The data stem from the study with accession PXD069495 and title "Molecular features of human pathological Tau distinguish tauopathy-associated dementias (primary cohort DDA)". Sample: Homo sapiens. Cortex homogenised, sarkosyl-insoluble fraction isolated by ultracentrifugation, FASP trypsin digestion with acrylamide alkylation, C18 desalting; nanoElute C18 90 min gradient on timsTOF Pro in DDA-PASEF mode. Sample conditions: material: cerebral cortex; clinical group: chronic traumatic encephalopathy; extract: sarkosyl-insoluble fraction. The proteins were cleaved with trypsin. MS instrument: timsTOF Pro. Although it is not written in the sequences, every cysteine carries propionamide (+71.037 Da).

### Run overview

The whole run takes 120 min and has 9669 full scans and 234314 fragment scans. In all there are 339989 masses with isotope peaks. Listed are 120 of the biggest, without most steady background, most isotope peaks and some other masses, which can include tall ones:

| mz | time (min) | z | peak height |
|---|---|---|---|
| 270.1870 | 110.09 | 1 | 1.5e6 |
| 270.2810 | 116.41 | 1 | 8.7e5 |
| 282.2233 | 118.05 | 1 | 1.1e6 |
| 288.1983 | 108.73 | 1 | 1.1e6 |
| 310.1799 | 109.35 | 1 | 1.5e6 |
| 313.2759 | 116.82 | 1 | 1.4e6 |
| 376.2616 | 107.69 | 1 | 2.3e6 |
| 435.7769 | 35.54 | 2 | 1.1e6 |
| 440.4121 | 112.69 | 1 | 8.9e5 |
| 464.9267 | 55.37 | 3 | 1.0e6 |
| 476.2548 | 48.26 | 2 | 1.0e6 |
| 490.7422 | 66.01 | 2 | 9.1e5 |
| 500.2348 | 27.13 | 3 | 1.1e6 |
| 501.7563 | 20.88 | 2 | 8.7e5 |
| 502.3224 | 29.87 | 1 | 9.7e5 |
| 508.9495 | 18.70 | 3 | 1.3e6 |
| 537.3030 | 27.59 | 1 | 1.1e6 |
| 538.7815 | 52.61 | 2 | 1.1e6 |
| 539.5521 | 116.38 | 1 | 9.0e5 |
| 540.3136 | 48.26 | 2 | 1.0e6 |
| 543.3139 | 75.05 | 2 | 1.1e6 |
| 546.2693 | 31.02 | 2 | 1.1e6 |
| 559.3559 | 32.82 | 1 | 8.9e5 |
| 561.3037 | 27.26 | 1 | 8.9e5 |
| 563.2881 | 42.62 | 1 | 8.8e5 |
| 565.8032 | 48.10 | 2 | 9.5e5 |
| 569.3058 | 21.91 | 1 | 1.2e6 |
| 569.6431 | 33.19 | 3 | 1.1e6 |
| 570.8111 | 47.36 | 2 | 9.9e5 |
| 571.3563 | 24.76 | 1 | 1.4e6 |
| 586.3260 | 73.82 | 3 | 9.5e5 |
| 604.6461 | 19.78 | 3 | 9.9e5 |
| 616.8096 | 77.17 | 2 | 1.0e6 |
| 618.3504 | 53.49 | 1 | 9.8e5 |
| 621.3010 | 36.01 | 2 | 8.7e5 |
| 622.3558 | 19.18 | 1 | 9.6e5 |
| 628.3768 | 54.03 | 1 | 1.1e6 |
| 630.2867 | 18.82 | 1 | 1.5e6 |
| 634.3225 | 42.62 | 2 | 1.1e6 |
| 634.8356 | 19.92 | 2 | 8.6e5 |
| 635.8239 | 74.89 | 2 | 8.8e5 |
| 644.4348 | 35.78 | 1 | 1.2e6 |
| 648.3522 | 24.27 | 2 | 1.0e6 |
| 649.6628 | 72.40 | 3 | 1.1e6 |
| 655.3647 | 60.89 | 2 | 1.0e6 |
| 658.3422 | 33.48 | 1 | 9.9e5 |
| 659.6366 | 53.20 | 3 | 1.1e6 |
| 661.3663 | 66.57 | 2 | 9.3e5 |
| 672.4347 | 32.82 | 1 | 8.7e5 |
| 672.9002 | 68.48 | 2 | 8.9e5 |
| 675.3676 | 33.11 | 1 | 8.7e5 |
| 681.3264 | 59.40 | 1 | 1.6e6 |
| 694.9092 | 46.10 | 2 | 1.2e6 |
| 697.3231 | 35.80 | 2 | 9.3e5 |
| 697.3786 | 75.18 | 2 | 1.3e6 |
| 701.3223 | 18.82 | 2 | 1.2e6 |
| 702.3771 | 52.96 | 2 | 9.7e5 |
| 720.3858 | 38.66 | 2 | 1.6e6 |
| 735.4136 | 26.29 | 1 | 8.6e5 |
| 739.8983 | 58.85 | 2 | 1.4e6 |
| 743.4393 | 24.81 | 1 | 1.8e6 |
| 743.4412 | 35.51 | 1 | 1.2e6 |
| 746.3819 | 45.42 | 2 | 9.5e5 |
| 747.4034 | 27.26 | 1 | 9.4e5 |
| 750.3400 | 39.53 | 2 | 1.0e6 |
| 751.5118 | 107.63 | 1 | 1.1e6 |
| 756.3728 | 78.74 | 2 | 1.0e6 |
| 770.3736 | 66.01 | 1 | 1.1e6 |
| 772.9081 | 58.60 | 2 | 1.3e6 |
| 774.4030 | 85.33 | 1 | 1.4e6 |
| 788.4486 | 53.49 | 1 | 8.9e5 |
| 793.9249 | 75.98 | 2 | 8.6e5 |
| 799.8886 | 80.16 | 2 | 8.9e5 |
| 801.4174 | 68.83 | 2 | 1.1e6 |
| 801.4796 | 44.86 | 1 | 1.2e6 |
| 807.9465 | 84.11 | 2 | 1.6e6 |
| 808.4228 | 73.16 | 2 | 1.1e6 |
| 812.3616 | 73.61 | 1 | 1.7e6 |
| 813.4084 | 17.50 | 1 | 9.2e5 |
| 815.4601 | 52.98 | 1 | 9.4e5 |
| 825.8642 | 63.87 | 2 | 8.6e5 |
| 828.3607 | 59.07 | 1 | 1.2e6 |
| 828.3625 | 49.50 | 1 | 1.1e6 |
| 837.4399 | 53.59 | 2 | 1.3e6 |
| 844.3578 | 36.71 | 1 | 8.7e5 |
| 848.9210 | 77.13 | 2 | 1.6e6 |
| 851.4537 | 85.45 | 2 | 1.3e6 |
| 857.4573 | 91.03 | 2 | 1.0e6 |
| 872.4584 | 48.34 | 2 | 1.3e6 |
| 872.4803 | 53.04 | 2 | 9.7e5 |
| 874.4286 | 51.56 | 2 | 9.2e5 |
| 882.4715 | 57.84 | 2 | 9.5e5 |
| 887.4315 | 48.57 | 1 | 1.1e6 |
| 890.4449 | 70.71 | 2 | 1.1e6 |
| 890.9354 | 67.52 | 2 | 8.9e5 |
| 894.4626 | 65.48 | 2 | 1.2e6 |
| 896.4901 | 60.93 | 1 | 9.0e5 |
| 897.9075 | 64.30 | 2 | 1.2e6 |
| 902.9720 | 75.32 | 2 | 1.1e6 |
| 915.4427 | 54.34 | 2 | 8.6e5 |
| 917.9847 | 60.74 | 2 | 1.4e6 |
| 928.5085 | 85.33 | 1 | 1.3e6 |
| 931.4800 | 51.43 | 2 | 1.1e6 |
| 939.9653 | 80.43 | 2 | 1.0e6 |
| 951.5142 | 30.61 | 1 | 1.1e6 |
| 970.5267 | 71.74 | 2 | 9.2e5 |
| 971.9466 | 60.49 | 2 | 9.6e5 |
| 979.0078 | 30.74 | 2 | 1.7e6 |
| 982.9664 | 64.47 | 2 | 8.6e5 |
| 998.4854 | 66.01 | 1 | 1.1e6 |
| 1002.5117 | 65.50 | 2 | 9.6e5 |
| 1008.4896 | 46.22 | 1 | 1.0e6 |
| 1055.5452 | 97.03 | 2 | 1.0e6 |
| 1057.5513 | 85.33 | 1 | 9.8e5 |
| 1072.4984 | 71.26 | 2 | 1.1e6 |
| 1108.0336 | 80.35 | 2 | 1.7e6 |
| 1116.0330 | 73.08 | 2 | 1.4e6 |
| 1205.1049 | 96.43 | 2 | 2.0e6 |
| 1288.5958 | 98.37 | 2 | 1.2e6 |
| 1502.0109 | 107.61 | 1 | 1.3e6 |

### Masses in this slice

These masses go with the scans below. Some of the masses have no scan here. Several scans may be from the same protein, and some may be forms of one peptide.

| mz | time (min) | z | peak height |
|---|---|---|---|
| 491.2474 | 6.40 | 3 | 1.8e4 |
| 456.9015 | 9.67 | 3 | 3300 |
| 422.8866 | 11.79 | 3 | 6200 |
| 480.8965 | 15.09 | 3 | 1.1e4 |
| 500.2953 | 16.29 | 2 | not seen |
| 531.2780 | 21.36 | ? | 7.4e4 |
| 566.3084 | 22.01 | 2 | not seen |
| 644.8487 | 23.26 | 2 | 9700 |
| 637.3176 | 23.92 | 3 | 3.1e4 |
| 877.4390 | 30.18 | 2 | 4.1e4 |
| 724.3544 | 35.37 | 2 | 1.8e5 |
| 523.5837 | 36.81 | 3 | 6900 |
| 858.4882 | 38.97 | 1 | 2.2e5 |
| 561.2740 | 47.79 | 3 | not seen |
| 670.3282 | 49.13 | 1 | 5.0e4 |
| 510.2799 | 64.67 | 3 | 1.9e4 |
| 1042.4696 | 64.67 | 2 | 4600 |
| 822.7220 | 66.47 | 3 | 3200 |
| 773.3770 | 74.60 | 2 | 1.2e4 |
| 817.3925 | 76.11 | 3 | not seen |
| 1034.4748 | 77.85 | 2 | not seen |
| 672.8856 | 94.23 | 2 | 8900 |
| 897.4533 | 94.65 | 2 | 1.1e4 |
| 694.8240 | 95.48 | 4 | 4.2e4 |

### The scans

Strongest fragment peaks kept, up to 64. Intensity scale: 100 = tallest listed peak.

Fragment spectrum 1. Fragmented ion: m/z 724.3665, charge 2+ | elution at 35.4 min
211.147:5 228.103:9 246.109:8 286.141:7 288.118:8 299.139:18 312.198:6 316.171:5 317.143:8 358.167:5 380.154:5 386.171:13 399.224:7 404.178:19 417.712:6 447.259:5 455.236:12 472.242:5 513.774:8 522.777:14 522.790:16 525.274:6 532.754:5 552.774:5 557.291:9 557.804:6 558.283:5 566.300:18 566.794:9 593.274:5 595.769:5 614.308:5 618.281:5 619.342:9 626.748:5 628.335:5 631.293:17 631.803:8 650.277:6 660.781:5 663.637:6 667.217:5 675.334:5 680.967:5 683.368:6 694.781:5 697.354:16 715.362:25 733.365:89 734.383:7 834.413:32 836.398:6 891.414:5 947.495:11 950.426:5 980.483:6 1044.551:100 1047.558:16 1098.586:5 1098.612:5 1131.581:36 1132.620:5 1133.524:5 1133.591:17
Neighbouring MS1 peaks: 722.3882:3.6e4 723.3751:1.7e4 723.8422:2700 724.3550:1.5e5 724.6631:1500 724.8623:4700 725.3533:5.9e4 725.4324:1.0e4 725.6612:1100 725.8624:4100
Identified fragments: {"y6": 733.365, "y7 +T": 834.413, "y7++": 417.712, "y8 +L": 947.495, "y9 +P": 1044.551, "y9++": 522.777, "y10 +S": 1131.581, "y10++": 566.300, "b3 +SAS": 246.109, "b4 +A": 317.143, "b5 +S": 404.178, "b7 +PL": 614.308, "b8 +T": 715.362, "y9-H2O++": 513.774, "y10-H2O++": 557.291, "b4-H2O": 299.139, "b5-H2O": 386.171, "b8-H2O": 697.354, "SPLT internal": 399.224}
Interpretation: SASASPLTPCSVTR (fairly high)
Source protein: MAP7 domain-containing protein 1 (MAP7D1, Q3KQU3)

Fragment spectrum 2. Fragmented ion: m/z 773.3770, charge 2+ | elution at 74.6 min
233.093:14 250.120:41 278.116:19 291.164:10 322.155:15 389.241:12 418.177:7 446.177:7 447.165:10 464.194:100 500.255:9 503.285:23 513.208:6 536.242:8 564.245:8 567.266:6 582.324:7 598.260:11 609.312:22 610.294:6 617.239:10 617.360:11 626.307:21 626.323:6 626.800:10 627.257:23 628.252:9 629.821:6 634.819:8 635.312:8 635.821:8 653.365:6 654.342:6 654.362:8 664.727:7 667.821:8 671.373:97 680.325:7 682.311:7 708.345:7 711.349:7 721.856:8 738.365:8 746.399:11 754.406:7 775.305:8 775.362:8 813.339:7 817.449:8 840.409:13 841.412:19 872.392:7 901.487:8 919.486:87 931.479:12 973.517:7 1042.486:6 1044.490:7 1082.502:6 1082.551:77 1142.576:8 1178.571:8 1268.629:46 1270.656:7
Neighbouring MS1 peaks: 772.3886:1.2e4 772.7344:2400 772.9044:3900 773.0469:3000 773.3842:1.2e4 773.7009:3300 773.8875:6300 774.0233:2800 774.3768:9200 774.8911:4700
Identified fragments: {"y3 +LEK": 389.241, "y4 +N": 503.285, "y6 +PA": 671.373, "y8 +FT": 919.486, "y9 +Y": 1082.551, "y10 +W": 1268.629, "y10++": 634.819, "b2 +NY": 278.116, "b3 +W": 464.194, "b4 +Y": 627.257, "y6-H2O": 653.365, "y6-NH3": 654.342, "y7-H2O": 754.406, "y8-H2O": 901.487, "y10-NH3++": 626.307, "b3-H2O": 446.177, "b3-NH3": 447.165, "a2": 250.120}
Interpretation: NYWYFTPANLEK (high)
Source protein: Small G protein signaling modulator 1 (SGSM1, Q2NKQ1)

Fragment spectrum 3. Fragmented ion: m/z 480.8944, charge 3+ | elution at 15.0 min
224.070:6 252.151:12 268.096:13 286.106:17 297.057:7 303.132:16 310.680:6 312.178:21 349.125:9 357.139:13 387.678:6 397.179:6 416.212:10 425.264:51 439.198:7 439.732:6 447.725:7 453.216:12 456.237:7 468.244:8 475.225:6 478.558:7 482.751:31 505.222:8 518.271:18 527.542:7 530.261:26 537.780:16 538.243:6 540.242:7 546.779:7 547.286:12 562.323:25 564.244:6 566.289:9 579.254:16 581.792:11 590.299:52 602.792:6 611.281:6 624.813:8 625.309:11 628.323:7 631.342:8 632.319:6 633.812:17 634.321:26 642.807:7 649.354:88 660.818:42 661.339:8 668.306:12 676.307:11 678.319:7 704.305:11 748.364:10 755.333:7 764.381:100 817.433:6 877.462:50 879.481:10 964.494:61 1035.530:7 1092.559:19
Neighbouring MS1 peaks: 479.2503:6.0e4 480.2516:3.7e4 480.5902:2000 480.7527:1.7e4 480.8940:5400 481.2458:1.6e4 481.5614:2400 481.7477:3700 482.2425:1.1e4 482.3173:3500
Identified fragments: {"y2 +HR": 312.178, "y3 +L": 425.264, "y4 +H": 562.323, "y5 +S": 649.354, "y6 +D": 764.381, "y7 +L": 877.462, "y8 +S": 964.494, "y8++": 482.751, "y9 +A": 1035.530, "y9++": 518.271, "y10 +G": 1092.559, "y10++": 546.779, "y11++ +S": 590.299, "y12++ +S": 633.812, "b3 +CSS": 349.125, "y5-H2O": 631.342, "y5-NH3": 632.319, "y10-H2O++": 537.780, "y11-NH3++": 581.792, "y12-H2O++": 624.813, "y12-NH3++": 625.309, "p-NH3+++": 475.225, "SSGA internal": 303.132}
Interpretation: CSSGASLDSHLHR (high)
Source protein: Small G protein signaling modulator 1 (SGSM1, Q2NKQ1)

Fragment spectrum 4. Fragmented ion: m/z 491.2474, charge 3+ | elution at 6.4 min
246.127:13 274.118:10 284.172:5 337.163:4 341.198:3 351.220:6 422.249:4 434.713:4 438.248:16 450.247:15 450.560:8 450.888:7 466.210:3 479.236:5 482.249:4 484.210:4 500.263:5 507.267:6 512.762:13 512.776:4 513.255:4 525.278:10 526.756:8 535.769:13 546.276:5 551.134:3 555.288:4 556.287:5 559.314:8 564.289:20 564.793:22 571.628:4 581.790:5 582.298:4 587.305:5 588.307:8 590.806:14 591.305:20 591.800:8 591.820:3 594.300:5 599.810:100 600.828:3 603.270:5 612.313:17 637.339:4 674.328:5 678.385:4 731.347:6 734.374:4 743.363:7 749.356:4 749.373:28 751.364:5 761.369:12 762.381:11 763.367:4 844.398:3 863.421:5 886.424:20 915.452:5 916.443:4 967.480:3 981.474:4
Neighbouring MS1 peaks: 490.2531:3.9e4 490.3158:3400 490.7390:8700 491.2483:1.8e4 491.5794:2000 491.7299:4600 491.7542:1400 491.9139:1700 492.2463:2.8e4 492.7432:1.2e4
Identified fragments: {"y2 +HK": 284.172, "y3 +G": 341.198, "y4 +P": 438.248, "y5 +S": 525.278, "y6 +S": 612.313, "y7 +H": 749.373, "y8 +H": 886.424, "y9++ +L": 500.263, "y10++ +A": 535.769, "y11++ +G": 564.289, "y12++ +A": 599.810, "b2 +SW": 274.118, "y5-H2O": 507.267, "y6-H2O": 594.300, "y7-H2O": 731.347, "y8-H2O++": 434.713, "y11-H2O++": 555.288, "y12-H2O++": 590.806, "y12-NH3++": 591.305, "a2": 246.127, "y11++ M+1": 564.793}
Interpretation: SWAGALHHSSPGHK (high)
Source protein: MAP7 domain-containing protein 1 (MAP7D1, Q3KQU3)

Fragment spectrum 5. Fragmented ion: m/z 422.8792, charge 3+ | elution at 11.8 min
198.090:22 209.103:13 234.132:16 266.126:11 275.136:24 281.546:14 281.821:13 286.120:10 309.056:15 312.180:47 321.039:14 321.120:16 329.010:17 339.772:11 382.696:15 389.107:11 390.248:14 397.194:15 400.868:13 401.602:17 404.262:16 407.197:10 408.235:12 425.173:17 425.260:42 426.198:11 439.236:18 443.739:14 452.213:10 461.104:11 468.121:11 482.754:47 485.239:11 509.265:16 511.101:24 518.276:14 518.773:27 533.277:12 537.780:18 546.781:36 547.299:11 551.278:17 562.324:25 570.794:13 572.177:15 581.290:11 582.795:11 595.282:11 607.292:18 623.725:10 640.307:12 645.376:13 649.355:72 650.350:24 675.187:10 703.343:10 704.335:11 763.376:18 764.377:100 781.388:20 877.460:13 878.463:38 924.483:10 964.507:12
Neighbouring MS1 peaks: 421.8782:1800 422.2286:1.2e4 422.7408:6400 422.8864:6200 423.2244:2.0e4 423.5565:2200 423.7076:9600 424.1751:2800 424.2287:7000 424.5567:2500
Compared with scan 3, the neutral mass is about 174.05 Da lighter. Shared peaks include scan 3's y4, y5, y6, y7, y8, y8++, y9++ and y10++.
Identified fragments: {"y2 +HR": 312.180, "y3 +L": 425.260, "y4 +H": 562.324, "y5 +S": 649.355, "y6 +D": 764.377, "y6++": 382.696, "y7 +L": 877.460, "y7++": 439.236, "y8 +S": 964.507, "y8++": 482.754, "y9++ +A": 518.276, "y10++ +G": 546.781, "y3-NH3": 408.235, "y9-H2O++": 509.265, "y10-H2O++": 537.780, "y11-H2O++": 581.290, "b6-H2O": 485.239}
Interpretation: SSGASLDSHLHR (high)
Source protein: Small G protein signaling modulator 1 (SGSM1, Q2NKQ1)

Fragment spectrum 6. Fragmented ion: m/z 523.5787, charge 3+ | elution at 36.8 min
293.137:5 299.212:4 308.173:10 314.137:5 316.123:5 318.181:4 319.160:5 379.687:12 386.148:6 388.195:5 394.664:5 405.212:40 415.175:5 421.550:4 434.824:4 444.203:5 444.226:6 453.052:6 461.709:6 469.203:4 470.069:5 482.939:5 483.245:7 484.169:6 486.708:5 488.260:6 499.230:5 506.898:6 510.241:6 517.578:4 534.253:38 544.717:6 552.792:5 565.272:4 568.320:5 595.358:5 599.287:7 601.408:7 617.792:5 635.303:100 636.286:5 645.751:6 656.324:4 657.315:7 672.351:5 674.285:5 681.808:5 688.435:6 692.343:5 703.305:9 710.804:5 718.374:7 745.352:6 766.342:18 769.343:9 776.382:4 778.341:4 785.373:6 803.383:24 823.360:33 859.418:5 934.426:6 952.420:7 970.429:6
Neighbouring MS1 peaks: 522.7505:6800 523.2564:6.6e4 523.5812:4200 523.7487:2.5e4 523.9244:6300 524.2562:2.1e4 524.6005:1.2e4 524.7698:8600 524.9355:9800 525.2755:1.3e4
Identified fragments: {"y3 +TER": 405.212, "y4 +E": 534.253, "y5 +T": 635.303, "y6 +M": 766.342, "y7 +G": 823.360, "y8 +F": 970.429, "b3 +LGH": 308.173, "b5 +YQ": 599.287, "b7 +FG": 803.383, "b8 +M": 934.426, "y8-H2O": 952.420, "b7-H2O": 785.373, "p-H2O+++": 517.578}
Interpretation: LGHYQFGMTETER (high)
Source protein: Small G protein signaling modulator 1 (SGSM1, Q2NKQ1)

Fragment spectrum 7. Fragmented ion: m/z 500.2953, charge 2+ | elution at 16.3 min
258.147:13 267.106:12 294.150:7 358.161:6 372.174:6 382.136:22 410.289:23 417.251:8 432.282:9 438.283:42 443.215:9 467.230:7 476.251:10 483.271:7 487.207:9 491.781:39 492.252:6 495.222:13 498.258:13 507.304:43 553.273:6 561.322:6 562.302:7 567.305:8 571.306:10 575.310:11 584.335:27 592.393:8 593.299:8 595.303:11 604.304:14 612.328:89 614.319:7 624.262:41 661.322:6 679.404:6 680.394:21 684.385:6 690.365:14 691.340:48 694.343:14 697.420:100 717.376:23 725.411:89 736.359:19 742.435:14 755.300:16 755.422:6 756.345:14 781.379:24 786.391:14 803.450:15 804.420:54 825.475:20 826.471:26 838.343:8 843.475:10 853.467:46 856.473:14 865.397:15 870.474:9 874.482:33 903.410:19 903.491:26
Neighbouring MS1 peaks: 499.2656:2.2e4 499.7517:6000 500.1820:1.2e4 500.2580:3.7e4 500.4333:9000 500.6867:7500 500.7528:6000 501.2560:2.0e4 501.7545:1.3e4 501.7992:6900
Identified fragments: {"y4": 562.302, "y7 +PAL": 843.475, "b4": 438.283, "b5 +C": 612.328, "b6 +I": 725.411, "b7 +Q": 853.467, "y2-NH3": 258.147, "b5-NH3": 595.303, "a4": 410.289, "a5": 584.335, "a6": 697.420, "a7": 825.475, "p-NH3++": 491.781}
Interpretation: RPALCIQK (high)
Source protein: Small G protein signaling modulator 1 (SGSM1, Q2NKQ1)

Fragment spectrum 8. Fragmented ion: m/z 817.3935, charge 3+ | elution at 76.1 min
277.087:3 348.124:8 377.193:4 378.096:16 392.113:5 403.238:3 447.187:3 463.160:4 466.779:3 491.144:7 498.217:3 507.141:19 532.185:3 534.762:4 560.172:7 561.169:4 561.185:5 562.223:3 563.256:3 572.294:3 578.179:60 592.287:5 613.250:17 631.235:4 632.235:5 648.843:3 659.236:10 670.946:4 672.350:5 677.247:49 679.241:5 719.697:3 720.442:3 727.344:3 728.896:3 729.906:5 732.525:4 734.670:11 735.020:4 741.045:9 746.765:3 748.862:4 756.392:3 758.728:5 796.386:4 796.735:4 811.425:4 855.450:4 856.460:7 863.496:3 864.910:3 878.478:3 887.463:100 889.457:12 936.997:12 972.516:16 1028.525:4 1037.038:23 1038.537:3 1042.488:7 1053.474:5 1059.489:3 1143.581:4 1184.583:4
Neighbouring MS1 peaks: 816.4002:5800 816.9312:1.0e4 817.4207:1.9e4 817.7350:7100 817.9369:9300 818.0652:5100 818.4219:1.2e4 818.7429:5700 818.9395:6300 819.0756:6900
Identified fragments: {"y10": 1143.581, "y10++": 572.294, "y12++ +SL": 672.350, "y13++ +L": 728.896, "y16++ +PGY": 887.463, "y17++ +V": 936.997, "y18++ +A": 972.516, "y19++ +E": 1037.038, "b3 +DDM(ox)": 378.096, "b4 +E": 507.141, "b5 +A": 578.179, "b6 +V": 677.247, "y19-NH3++": 1028.525, "b6-CH4SO": 613.250, "b6-H2O": 659.236, "M(ox)E internal": 277.087, "M(ox)EA internal": 348.124, "DM(ox)E internal": 392.113, "M(ox)EAV internal": 447.187}
Interpretation: DDM(ox)EAVPGYLSLHQTADVMTLK (fairly high)
Source protein: Small G protein signaling modulator 1 (SGSM1, Q2NKQ1)

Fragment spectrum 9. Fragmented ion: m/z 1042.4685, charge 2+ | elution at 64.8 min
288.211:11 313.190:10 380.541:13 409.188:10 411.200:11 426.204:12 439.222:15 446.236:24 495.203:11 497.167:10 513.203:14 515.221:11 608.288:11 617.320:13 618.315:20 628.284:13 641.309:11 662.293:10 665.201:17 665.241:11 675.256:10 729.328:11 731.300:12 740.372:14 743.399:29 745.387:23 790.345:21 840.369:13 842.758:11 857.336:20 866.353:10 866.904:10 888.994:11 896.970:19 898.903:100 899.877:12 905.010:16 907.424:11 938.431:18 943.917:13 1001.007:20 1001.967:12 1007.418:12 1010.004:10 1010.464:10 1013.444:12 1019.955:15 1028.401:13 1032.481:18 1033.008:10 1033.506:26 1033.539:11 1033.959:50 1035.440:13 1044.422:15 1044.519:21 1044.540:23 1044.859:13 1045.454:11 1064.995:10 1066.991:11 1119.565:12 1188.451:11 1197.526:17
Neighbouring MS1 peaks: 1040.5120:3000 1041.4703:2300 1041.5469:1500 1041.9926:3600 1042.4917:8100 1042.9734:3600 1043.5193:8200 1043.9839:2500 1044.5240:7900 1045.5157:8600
Identified fragments: {"y3 +YEK": 439.222, "y11": 1197.526, "y13++ +LM(ox)": 729.328, "y16++ +PNQ": 898.903, "b6": 740.372, "y16-CH4SO++": 866.904, "b8-CH4SO": 938.431, "p-CH4SO++": 1010.464, "p-NH3++": 1033.959}
Interpretation: WTPNQLM(ox)N(deam)GSVGDLDYEK (very low)
Source protein: Small G protein signaling modulator 1 (SGSM1, Q2NKQ1), if the peptide is right

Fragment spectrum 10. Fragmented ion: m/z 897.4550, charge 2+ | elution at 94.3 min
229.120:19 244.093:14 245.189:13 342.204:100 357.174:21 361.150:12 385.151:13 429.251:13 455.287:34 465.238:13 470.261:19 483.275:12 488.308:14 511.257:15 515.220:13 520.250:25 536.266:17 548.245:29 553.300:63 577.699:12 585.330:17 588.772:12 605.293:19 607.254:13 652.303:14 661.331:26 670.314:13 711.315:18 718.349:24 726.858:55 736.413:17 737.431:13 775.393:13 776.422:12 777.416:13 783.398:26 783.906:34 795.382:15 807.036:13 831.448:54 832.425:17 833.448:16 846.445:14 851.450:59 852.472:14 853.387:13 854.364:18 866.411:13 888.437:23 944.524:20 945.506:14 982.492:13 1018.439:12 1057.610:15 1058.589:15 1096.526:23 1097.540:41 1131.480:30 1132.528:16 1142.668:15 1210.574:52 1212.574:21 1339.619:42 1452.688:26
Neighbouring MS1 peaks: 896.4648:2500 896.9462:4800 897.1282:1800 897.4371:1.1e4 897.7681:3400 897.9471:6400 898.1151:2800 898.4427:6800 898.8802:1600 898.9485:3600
Identified fragments: {"y4": 488.308, "y6 +FT": 736.413, "y7 +D": 851.450, "y8 +M": 982.492, "y9 +N": 1096.526, "y10 +N": 1210.574, "y11 +E": 1339.619, "y11++": 670.314, "y12 +L": 1452.688, "y12++": 726.858, "y13++ +I": 783.398, "b2 +DI": 229.120, "b3 +I": 342.204, "b4 +L": 455.287, "y7-H2O": 833.448, "y12-NH3++": 718.349, "b7-NH3": 795.382, "p-H2O++": 888.437, "LEN internal": 357.174, "ILEN internal": 470.261, "y13++ M+1": 783.906}
Interpretation: DIILENNMDFTDIIK (high)
Source protein: Small G protein signaling modulator 1 (SGSM1, Q2NKQ1)

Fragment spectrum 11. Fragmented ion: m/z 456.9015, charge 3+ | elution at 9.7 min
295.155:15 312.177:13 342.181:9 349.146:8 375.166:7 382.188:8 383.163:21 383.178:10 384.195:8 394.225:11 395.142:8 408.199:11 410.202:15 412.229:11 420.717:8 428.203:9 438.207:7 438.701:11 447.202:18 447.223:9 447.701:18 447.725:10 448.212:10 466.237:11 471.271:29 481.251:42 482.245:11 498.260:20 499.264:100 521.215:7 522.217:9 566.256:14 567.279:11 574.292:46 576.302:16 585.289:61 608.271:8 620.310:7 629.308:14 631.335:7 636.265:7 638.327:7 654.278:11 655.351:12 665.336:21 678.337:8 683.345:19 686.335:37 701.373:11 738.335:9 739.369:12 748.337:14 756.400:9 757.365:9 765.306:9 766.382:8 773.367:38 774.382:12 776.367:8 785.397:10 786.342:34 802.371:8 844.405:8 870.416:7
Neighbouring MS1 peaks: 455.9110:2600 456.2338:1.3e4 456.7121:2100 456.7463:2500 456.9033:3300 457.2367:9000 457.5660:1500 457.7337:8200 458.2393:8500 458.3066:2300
Identified fragments: {"y2 +HR": 312.177, "y3 +W": 498.260, "y4 +S": 585.289, "y5 +T": 686.335, "y6 +S": 773.367, "y7 +P": 870.416, "b4": 412.229, "b5 +S": 499.264, "b7 +PS": 683.345, "b7++": 342.181, "y2-NH3": 295.155, "y4-H2O": 567.279, "b5-H2O": 481.251, "b7-H2O": 665.336, "b8-H2O": 766.382, "a7": 655.351, "TSW internal": 375.166}
Interpretation: ARPSSPSTSWHR (high)
Source protein: MAP7 domain-containing protein 1 (MAP7D1, Q3KQU3)

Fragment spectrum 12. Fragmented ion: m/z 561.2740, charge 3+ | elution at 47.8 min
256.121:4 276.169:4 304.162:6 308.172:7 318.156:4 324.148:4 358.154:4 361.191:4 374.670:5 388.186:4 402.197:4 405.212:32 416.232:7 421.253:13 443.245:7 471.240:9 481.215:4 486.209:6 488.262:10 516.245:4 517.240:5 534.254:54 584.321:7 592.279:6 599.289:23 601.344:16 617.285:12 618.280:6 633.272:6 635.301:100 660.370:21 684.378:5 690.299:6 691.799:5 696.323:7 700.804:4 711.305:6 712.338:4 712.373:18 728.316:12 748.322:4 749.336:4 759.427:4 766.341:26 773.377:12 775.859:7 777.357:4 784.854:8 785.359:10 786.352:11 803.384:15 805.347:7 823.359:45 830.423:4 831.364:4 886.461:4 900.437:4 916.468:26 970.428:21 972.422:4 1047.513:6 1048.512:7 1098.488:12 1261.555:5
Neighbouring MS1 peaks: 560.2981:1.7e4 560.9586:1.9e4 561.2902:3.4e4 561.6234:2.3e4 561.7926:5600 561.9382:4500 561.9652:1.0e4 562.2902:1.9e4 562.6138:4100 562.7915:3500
Relative to scan 6, the neutral mass is about 113.09 Da heavier. The peaks in common include that scan's y3, y4, y5, y6, y7 and y8. Moved by the same mass: scan 6's b3 to 421.253 (b4 here), b5 to 712.373 (b6 here), b7 to 916.468 (b8 here), b8 to 1047.513 (b9 here).
Identified fragments: {"y2 +ER": 304.162, "y3 +T": 405.212, "y4 +E": 534.254, "y5 +T": 635.301, "y5++": 318.156, "y6 +M": 766.341, "y7 +G": 823.359, "y8 +F": 970.428, "y9 +Q": 1098.488, "y10 +Y": 1261.555, "y12++ +GH": 728.316, "y13++ +L": 784.854, "b4": 421.253, "b5 +Y": 584.321, "b6 +Q": 712.373, "b8 +FG": 916.468, "b9 +M": 1047.513, "y3-NH3": 388.186, "y4-H2O": 516.245, "y5-H2O": 617.285, "y5-NH3": 618.280, "y6-H2O": 748.322, "y6-H2O++": 374.670, "y7-H2O": 805.347, "y13-H2O++": 775.859, "LGH internal": 308.172, "GHY internal": 358.154, "GHYQ internal": 486.209, "y13++ M+1": 785.359, "b9 M+1": 1048.512}
Interpretation: LLGHYQFGMTETER (high)
Source protein: Small G protein signaling modulator 1 (SGSM1, Q2NKQ1)

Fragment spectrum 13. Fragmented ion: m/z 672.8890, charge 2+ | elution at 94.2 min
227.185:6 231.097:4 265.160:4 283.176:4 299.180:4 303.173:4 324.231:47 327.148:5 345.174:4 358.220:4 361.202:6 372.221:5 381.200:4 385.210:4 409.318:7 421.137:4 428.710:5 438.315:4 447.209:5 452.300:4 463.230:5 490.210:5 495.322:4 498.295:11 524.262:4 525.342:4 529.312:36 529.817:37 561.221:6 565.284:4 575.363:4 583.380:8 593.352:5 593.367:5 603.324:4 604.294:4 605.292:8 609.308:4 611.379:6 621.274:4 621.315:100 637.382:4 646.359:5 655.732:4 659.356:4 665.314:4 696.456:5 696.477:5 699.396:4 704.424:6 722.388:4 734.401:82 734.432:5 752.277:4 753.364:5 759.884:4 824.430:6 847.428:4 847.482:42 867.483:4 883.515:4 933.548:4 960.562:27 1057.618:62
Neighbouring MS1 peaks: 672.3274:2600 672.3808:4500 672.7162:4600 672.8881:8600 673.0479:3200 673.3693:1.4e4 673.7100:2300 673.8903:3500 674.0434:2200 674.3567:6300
Identified fragments: {"y2 +WR": 361.202, "y3 +Y": 524.262, "y4 +P": 621.315, "y5 +L": 734.401, "y6 +L": 847.482, "y7 +L": 960.562, "y8 +P": 1057.618, "y8++": 529.312, "b4": 385.210, "b5 +L": 498.295, "b6 +L": 611.379, "y4-NH3": 604.294, "b6-H2O": 593.367, "a6": 583.380, "LPL internal": 324.231, "y8++ M+1": 529.817}
Interpretation: SSLPLLLPYWR (high)
Source protein: Isoamyl acetate-hydrolyzing esterase 1 homolog (IAH1, Q2TAA2)

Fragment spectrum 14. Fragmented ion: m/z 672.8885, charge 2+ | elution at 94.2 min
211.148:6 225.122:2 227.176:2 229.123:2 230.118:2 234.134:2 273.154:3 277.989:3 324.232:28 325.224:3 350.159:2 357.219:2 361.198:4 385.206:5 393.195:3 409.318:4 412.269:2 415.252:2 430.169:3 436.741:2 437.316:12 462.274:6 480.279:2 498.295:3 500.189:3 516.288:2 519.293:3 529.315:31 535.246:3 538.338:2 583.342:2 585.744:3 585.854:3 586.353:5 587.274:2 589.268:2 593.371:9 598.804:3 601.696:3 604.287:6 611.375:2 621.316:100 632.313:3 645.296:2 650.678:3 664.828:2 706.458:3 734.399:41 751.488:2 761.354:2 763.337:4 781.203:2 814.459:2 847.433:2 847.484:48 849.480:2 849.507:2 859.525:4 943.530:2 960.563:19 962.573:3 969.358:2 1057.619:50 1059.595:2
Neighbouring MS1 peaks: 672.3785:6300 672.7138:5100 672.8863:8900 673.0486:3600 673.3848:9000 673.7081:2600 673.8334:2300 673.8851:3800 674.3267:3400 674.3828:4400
The same precursor as scan 13 and at about the same time. Shared peaks include that scan's b6, y2, y4, y5, y6, y7, y8 and y8++.
Identified fragments: {"y2 +WR": 361.198, "y4 +PY": 621.316, "y5 +L": 734.399, "y6 +L": 847.484, "y7 +L": 960.563, "y8 +P": 1057.619, "y8++": 529.315, "y9++ +L": 585.854, "b4": 385.206, "b5 +L": 498.295, "b6 +L": 611.375, "y4-NH3": 604.287, "y7-NH3": 943.530, "b5-H2O": 480.279, "b6-H2O": 593.371, "b7-H2O": 706.458, "LL internal": 227.176}
Interpretation: SSLPLLLPYWR (high)
Source protein: Isoamyl acetate-hydrolyzing esterase 1 homolog (IAH1, Q2TAA2)

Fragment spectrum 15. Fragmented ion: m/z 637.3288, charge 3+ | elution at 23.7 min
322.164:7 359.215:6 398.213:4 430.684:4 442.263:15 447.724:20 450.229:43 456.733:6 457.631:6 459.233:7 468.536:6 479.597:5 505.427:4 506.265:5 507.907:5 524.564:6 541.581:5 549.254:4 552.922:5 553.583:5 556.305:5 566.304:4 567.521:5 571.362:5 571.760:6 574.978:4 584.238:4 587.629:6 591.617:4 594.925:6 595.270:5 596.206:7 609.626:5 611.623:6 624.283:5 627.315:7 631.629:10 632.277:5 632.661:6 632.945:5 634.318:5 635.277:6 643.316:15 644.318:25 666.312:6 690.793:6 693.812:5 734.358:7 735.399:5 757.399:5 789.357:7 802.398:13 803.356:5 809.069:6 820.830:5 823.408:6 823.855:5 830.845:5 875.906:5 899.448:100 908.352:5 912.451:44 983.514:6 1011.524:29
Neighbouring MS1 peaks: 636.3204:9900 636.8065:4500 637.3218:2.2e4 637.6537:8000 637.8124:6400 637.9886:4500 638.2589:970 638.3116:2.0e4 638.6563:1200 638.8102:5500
Identified fragments: {"y4": 442.263, "y6 +DS": 644.318, "y8 +AS": 802.398, "y9 +P": 899.448, "y9++": 450.229, "y13++": 634.318, "b4": 459.233, "b6 +PS": 643.316, "b6++": 322.164, "b9 +PTA": 912.451, "b9++": 456.733, "b10 +V": 1011.524, "b10++": 506.265, "b8-H2O": 823.408, "b9-H2O++": 447.724}
Interpretation: RSSQPSPTAVPASDSPPTK (fairly high)
Source protein: MAP7 domain-containing protein 1 (MAP7D1, Q3KQU3)

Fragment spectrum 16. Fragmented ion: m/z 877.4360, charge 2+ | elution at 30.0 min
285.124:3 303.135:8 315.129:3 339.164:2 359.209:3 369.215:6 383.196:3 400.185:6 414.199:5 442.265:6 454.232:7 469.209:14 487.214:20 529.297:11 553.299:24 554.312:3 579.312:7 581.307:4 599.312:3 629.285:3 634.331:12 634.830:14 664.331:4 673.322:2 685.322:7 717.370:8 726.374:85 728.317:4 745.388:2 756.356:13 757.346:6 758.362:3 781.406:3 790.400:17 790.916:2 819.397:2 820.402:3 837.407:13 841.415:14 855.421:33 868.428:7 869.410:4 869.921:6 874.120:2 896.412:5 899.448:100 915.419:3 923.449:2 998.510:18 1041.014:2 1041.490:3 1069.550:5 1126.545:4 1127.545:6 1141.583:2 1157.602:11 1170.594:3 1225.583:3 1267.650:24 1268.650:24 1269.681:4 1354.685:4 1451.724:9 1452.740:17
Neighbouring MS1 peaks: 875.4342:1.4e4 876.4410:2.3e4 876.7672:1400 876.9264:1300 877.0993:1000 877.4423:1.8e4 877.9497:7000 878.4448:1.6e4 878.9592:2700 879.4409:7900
Compared with scan 15, this peptide measures about 156.11 Da lighter. Recurring here: scan 15's y4, y9 and y13++. Moved by the same mass: that scan's b6 to 487.214 (b5 here), b9 to 756.356 (b8 here), b10 to 855.421 (b9 here).
Identified fragments: {"y4": 442.265, "y5 +S": 529.297, "y9": 899.448, "y10 +V": 998.510, "y11 +A": 1069.550, "y12 +T": 1170.594, "y13 +P": 1267.650, "y13++": 634.331, "y14 +S": 1354.685, "y15 +P": 1451.724, "y15++": 726.374, "y16++ +Q": 790.400, "b3 +SSQ": 303.135, "b4 +P": 400.185, "b5 +S": 487.214, "b7 +PT": 685.322, "b8 +A": 756.356, "b9 +V": 855.421, "b13": 1225.583, "y15-H2O++": 717.370, "y16-H2O++": 781.406, "b3-H2O": 285.124, "b5-H2O": 469.209, "b9-H2O": 837.407, "p-H2O++": 868.428, "PTAV internal": 369.215, "PSPT internal": 383.196, "PSPTA internal": 454.232, "PSPTAV internal": 553.299, "y13++ M+1": 634.830, "y13 M+1": 1268.650}
Interpretation: SSQPSPTAVPASDSPPTK (high)
Source protein: MAP7 domain-containing protein 1 (MAP7D1, Q3KQU3)

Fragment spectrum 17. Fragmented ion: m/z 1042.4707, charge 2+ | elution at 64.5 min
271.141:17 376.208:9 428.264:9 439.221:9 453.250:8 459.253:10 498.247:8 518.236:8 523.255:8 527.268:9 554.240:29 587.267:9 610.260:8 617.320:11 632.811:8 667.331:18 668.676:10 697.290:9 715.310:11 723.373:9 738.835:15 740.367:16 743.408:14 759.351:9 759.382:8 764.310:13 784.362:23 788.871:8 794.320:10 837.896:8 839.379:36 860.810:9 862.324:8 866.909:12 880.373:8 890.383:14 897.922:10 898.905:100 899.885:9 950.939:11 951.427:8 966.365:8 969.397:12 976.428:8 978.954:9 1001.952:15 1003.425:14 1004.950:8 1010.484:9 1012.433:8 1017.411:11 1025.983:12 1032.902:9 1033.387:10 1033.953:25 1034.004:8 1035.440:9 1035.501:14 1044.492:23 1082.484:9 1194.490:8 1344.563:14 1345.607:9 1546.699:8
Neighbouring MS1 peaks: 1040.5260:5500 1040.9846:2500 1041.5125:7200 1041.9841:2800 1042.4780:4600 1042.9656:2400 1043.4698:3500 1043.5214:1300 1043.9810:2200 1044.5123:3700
Identified fragments: {"y3 +YEK": 439.221, "y4 +D": 554.240, "y5 +L": 667.331, "y7 +GD": 839.379, "y10 +GSV": 1082.484, "y12 +M(ox)N(deam)": 1344.563, "y16++": 898.905, "b6": 740.367, "y14-H2O++": 784.362, "y16-CH4SO++": 866.909, "y16-NH3++": 890.383, "b5-NH3": 610.260, "p-NH3++": 1033.953, "PNQLM(ox)N(deam) internal": 715.310}
Interpretation: WTPNQLM(ox)N(deam)GSVGDLDYEK (fairly high)
Source protein: Small G protein signaling modulator 1 (SGSM1, Q2NKQ1)

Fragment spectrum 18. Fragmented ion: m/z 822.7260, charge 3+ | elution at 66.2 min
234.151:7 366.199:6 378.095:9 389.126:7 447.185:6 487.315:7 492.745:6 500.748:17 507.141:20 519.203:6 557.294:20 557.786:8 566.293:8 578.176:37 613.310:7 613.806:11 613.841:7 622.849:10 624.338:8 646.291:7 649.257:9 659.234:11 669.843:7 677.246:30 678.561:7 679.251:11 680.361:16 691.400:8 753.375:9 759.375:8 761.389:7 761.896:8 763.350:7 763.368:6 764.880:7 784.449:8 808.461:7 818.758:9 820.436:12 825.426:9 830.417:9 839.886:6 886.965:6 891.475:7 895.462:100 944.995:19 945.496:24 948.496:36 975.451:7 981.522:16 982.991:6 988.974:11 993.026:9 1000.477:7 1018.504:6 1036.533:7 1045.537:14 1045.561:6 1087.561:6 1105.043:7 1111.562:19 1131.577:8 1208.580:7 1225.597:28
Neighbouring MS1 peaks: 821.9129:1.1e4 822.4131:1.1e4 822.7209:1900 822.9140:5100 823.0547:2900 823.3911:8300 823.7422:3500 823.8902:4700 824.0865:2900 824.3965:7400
Against scan 8, the neutral mass is about 16.00 Da heavier. Recurring here: scan 8's b3, b4, b5 and b6. Moved by the same mass, divided by the ion's charge: that scan's y16++ to 895.462, y17++ to 944.995.
Identified fragments: {"y16++": 895.462, "y17++ +V": 944.995, "b3 +DDM(ox)": 378.095, "b4 +E": 507.141, "b5 +A": 578.176, "b6 +V": 677.246, "y19-NH3++": 1036.533, "b6-H2O": 659.234, "y17++ M+1": 945.496}
Interpretation: DDM(ox)EAVPGYLSLHQTADVM(ox)TLK (low)
Source protein: Small G protein signaling modulator 1 (SGSM1, Q2NKQ1), if the peptide is right

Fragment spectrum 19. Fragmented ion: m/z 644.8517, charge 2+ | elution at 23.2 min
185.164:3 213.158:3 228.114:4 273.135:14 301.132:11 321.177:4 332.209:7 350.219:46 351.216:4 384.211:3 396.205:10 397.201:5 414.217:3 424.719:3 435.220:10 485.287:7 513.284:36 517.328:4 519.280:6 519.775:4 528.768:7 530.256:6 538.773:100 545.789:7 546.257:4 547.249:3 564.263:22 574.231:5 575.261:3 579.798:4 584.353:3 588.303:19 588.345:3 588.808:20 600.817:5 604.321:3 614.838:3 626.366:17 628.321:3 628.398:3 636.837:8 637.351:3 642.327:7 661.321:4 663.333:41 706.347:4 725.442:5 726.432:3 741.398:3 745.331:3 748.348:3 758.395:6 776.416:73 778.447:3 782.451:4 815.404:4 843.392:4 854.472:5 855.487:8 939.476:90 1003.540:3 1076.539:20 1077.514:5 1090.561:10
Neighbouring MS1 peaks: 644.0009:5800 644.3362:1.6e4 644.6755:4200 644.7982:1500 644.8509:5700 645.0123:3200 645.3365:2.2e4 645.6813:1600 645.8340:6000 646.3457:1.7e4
Identified fragments: {"y3 +SSK": 321.177, "y4 +N": 435.220, "y5 +E": 564.263, "y6 +V": 663.333, "y7 +L": 776.416, "y8 +Y": 939.476, "y9 +H": 1076.539, "y9++": 538.773, "y10++ +V": 588.303, "b2 +IV": 213.158, "b3 +H": 350.219, "b4 +Y": 513.284, "b5 +L": 626.366, "b6 +V": 725.442, "b7 +E": 854.472, "y5-H2O": 546.257, "y9-NH3++": 530.256, "y10-NH3++": 579.798, "b3-H2O": 332.209, "b9-H2O++": 519.280, "a2": 185.164, "a4": 485.287, "HY-CO internal": 273.135, "HY internal": 301.132, "HYL internal": 414.217, "y10++ M+1": 588.808}
Interpretation: IVHYLVENSSK (high)
Source protein: Small G protein signaling modulator 1 (SGSM1, Q2NKQ1)

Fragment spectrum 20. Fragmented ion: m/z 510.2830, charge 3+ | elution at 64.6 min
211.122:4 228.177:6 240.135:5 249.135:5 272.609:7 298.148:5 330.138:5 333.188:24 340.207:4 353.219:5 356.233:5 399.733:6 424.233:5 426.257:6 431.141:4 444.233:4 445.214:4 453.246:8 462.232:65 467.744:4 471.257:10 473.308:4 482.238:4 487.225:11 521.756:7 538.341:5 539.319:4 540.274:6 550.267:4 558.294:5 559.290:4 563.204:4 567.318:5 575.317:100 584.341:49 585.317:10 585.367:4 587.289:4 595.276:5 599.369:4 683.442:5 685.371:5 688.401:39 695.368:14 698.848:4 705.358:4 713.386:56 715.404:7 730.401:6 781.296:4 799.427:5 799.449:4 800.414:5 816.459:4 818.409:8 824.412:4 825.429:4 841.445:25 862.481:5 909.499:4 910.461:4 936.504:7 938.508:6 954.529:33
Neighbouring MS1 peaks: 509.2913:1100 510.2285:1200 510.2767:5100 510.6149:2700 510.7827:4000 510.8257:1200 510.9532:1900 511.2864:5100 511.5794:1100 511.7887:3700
Identified fragments: {"y3 +SAR": 333.188, "y4 +E": 462.232, "y5 +I": 575.317, "y6 +L": 688.401, "y7 +Q": 816.459, "b3 +KVQ": 356.233, "b4 +D": 471.257, "b5 +L": 584.341, "b6 +E": 713.386, "b7 +Q": 841.445, "b8 +L": 954.529, "y5-NH3": 558.294, "y7-NH3": 799.427, "y7-H2O++": 399.733, "b4-H2O": 453.246, "b5-NH3": 567.318, "b6-H2O": 695.368, "b7-NH3": 824.412}
Interpretation: KVQDLEQLIESAR (high)
Source protein: Small G protein signaling modulator 1 (SGSM1, Q2NKQ1)

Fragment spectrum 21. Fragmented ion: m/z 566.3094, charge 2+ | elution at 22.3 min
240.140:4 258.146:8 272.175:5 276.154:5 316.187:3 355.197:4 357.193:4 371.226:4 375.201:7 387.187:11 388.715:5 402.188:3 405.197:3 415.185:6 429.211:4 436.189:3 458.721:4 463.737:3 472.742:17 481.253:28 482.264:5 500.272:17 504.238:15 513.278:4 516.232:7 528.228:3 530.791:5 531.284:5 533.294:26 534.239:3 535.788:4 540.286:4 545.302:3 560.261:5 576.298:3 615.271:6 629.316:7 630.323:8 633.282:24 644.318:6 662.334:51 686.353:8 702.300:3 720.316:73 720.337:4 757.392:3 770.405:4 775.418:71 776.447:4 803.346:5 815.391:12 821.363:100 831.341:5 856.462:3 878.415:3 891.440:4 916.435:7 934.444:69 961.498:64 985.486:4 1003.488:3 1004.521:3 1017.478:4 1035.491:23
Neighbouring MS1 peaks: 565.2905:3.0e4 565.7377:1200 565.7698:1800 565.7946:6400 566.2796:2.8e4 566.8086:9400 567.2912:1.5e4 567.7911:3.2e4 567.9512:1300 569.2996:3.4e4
Identified fragments: {"y2 +EK": 276.154, "y3 +E": 405.197, "y4 +K": 533.294, "y5 +E": 662.334, "y6 +L": 775.418, "y7 +W": 961.498, "y7++": 481.253, "y8++ +V": 530.791, "b3 +AVW": 357.193, "b7": 856.462, "b8 +E": 985.486, "y2-H2O": 258.146, "y3-H2O": 387.187, "y5-H2O": 644.318, "y7-NH3++": 472.742, "LEK internal": 371.226, "WLE internal": 429.211, "LEKE internal": 500.272, "EKEE internal": 516.232}
Interpretation: AVWLEKEEK (high)
Source protein: MAP7 domain-containing protein 1 (MAP7D1, Q3KQU3)

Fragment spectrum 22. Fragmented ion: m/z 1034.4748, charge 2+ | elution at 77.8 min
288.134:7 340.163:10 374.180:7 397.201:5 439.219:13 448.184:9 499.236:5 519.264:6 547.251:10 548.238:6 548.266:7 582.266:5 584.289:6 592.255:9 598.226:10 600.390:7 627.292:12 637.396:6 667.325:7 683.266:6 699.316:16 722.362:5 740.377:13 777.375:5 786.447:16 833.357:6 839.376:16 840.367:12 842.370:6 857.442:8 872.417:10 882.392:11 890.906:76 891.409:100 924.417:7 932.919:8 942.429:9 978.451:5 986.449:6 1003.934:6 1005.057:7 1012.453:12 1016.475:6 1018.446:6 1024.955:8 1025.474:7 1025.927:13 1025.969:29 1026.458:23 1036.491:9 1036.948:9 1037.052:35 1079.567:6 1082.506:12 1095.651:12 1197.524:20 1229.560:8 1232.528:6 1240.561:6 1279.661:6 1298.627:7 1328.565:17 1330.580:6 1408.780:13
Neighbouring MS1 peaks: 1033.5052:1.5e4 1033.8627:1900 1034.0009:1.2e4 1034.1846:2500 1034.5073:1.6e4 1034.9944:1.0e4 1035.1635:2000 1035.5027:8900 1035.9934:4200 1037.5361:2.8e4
Relative to scan 17, the neutral mass is about 15.99 Da lighter. Recurring here: scan 17's b6, y3, y5, y7 and y10. Moved by the same mass, divided by the ion's charge: that scan's y12 to 1328.565, y16++ to 890.906.
Identified fragments: {"y3 +YEK": 439.219, "y5 +LD": 667.325, "y7 +GD": 839.376, "y9 +SV": 1025.474, "y10 +G": 1082.506, "y11 +N(deam)": 1197.524, "y12 +M": 1328.565, "y15++ +NQL": 842.370, "y16++ +P": 890.906, "b2 +WT": 288.134, "b4 +PN": 499.236, "b5 +Q": 627.292, "b6 +L": 740.377, "b8 +MN(deam)": 986.449, "b11 +GSV": 1229.560, "y16-NH3++": 882.392, "y17-NH3++": 932.919, "b6-H2O": 722.362, "p-NH3++": 1025.969, "PNQ internal": 340.163, "PNQLM internal": 584.289, "PNQLMN(deam) internal": 699.316, "y16++ M+1": 891.409}
Interpretation: WTPNQLMN(deam)GSVGDLDYEK (high)
Source protein: Small G protein signaling modulator 1 (SGSM1, Q2NKQ1)

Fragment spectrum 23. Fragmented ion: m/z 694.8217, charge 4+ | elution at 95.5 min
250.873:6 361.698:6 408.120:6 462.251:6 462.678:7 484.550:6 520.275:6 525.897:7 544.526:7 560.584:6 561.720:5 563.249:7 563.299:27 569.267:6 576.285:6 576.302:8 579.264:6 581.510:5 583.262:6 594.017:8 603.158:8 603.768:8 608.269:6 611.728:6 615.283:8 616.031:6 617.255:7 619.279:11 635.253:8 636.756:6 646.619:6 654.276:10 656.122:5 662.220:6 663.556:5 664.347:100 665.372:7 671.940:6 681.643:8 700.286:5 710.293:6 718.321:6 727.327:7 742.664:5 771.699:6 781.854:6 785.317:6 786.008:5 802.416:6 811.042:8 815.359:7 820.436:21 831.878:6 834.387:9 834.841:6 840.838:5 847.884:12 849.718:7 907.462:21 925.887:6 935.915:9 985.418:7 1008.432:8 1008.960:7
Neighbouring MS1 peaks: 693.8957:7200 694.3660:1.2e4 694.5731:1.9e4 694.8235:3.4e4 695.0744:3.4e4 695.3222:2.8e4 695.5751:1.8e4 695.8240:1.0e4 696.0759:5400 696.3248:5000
Identified fragments: none made
Interpretation: unknown

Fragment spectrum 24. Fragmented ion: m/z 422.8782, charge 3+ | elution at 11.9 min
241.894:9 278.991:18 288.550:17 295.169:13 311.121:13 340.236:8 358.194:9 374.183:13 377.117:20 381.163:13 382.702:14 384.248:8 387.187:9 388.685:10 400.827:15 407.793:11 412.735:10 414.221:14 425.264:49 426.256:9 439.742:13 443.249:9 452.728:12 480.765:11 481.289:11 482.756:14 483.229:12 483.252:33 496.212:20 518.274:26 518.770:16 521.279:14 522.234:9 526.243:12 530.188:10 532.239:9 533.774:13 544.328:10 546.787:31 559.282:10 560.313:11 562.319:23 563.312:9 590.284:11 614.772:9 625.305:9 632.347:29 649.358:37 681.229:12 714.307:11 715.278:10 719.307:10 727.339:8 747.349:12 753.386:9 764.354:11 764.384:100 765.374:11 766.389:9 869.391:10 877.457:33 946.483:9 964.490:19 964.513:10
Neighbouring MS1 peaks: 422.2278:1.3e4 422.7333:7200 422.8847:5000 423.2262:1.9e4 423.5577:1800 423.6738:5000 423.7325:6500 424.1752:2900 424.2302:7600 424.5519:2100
Same precursor as scan 5 and at about the same time. Recurring here: that scan's y5, y6, y6++, y7, y8, y8++, y9++ and y10++.
Identified fragments: {"y3 +LHR": 425.264, "y4 +H": 562.319, "y5 +S": 649.358, "y6 +D": 764.384, "y6++": 382.702, "y7 +L": 877.457, "y8 +S": 964.490, "y8++": 482.756, "y9++ +A": 518.274, "y10++ +G": 546.787, "y6-NH3": 747.349, "y6-NH3++": 374.183, "y8-H2O": 946.483, "ASLD internal": 387.187}
Interpretation: SSGASLDSHLHR (high)
Source protein: Small G protein signaling modulator 1 (SGSM1, Q2NKQ1)

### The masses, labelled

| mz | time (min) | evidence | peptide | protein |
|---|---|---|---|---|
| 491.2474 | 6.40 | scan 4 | SWAGALHHSSPGHK | MAP7D1 |
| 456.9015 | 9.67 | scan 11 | ARPSSPSTSWHR | MAP7D1 |
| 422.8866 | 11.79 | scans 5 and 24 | SSGASLDSHLHR | SGSM1 |
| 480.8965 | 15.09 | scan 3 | CSSGASLDSHLHR | SGSM1 |
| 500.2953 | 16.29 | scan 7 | RPALCIQK | SGSM1 |
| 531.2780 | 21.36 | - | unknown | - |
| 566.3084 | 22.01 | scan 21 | AVWLEKEEK | MAP7D1 |
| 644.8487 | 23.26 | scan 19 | IVHYLVENSSK | SGSM1 |
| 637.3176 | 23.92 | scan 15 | RSSQPSPTAVPASDSPPTK | MAP7D1 |
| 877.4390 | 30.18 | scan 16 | SSQPSPTAVPASDSPPTK | MAP7D1 |
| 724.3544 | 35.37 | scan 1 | SASASPLTPCSVTR | MAP7D1 |
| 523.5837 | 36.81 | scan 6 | LGHYQFGMTETER | SGSM1 |
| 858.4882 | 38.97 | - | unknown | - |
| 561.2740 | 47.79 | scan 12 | LLGHYQFGMTETER | SGSM1 |
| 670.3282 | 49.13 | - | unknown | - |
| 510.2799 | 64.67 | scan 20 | KVQDLEQLIESAR | SGSM1 |
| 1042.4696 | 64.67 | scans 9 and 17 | WTPNQLM(ox)N(deam)GSVGDLDYEK | SGSM1 |
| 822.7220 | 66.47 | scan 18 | DDM(ox)EAVPGYLSLHQTADVM(ox)TLK (uncertain) | SGSM1, if the peptide is right |
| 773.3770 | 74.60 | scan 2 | NYWYFTPANLEK | SGSM1 |
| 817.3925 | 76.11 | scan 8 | DDM(ox)EAVPGYLSLHQTADVMTLK | SGSM1 |
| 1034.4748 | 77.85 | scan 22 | WTPNQLMN(deam)GSVGDLDYEK | SGSM1 |
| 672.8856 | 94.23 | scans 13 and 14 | SSLPLLLPYWR | IAH1 |
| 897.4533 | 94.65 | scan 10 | DIILENNMDFTDIIK | SGSM1 |
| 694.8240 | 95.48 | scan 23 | unknown | - |

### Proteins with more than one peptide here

- Scans 1, 4, 11, 15, 16 and 21: 6 peptides of MAP7 domain-containing protein 1 (MAP7D1, Q3KQU3). These scans cover residues 111-129, 158-166, 232-245, 364-377 and 465-476 of its 841 residues.
- Scans 2, 3, 5, 6, 7, 8, 10, 12, 17, 19, 20, 22 and 24: 11 peptides of Small G protein signaling modulator 1 (SGSM1, Q2NKQ1). These scans cover residues 90-102, 143-153, 219-226, 269-308, 630-643, 683-695, 949-960 and 1102-1116 of its 1148 residues. Scans 9 and 18 may belong here too.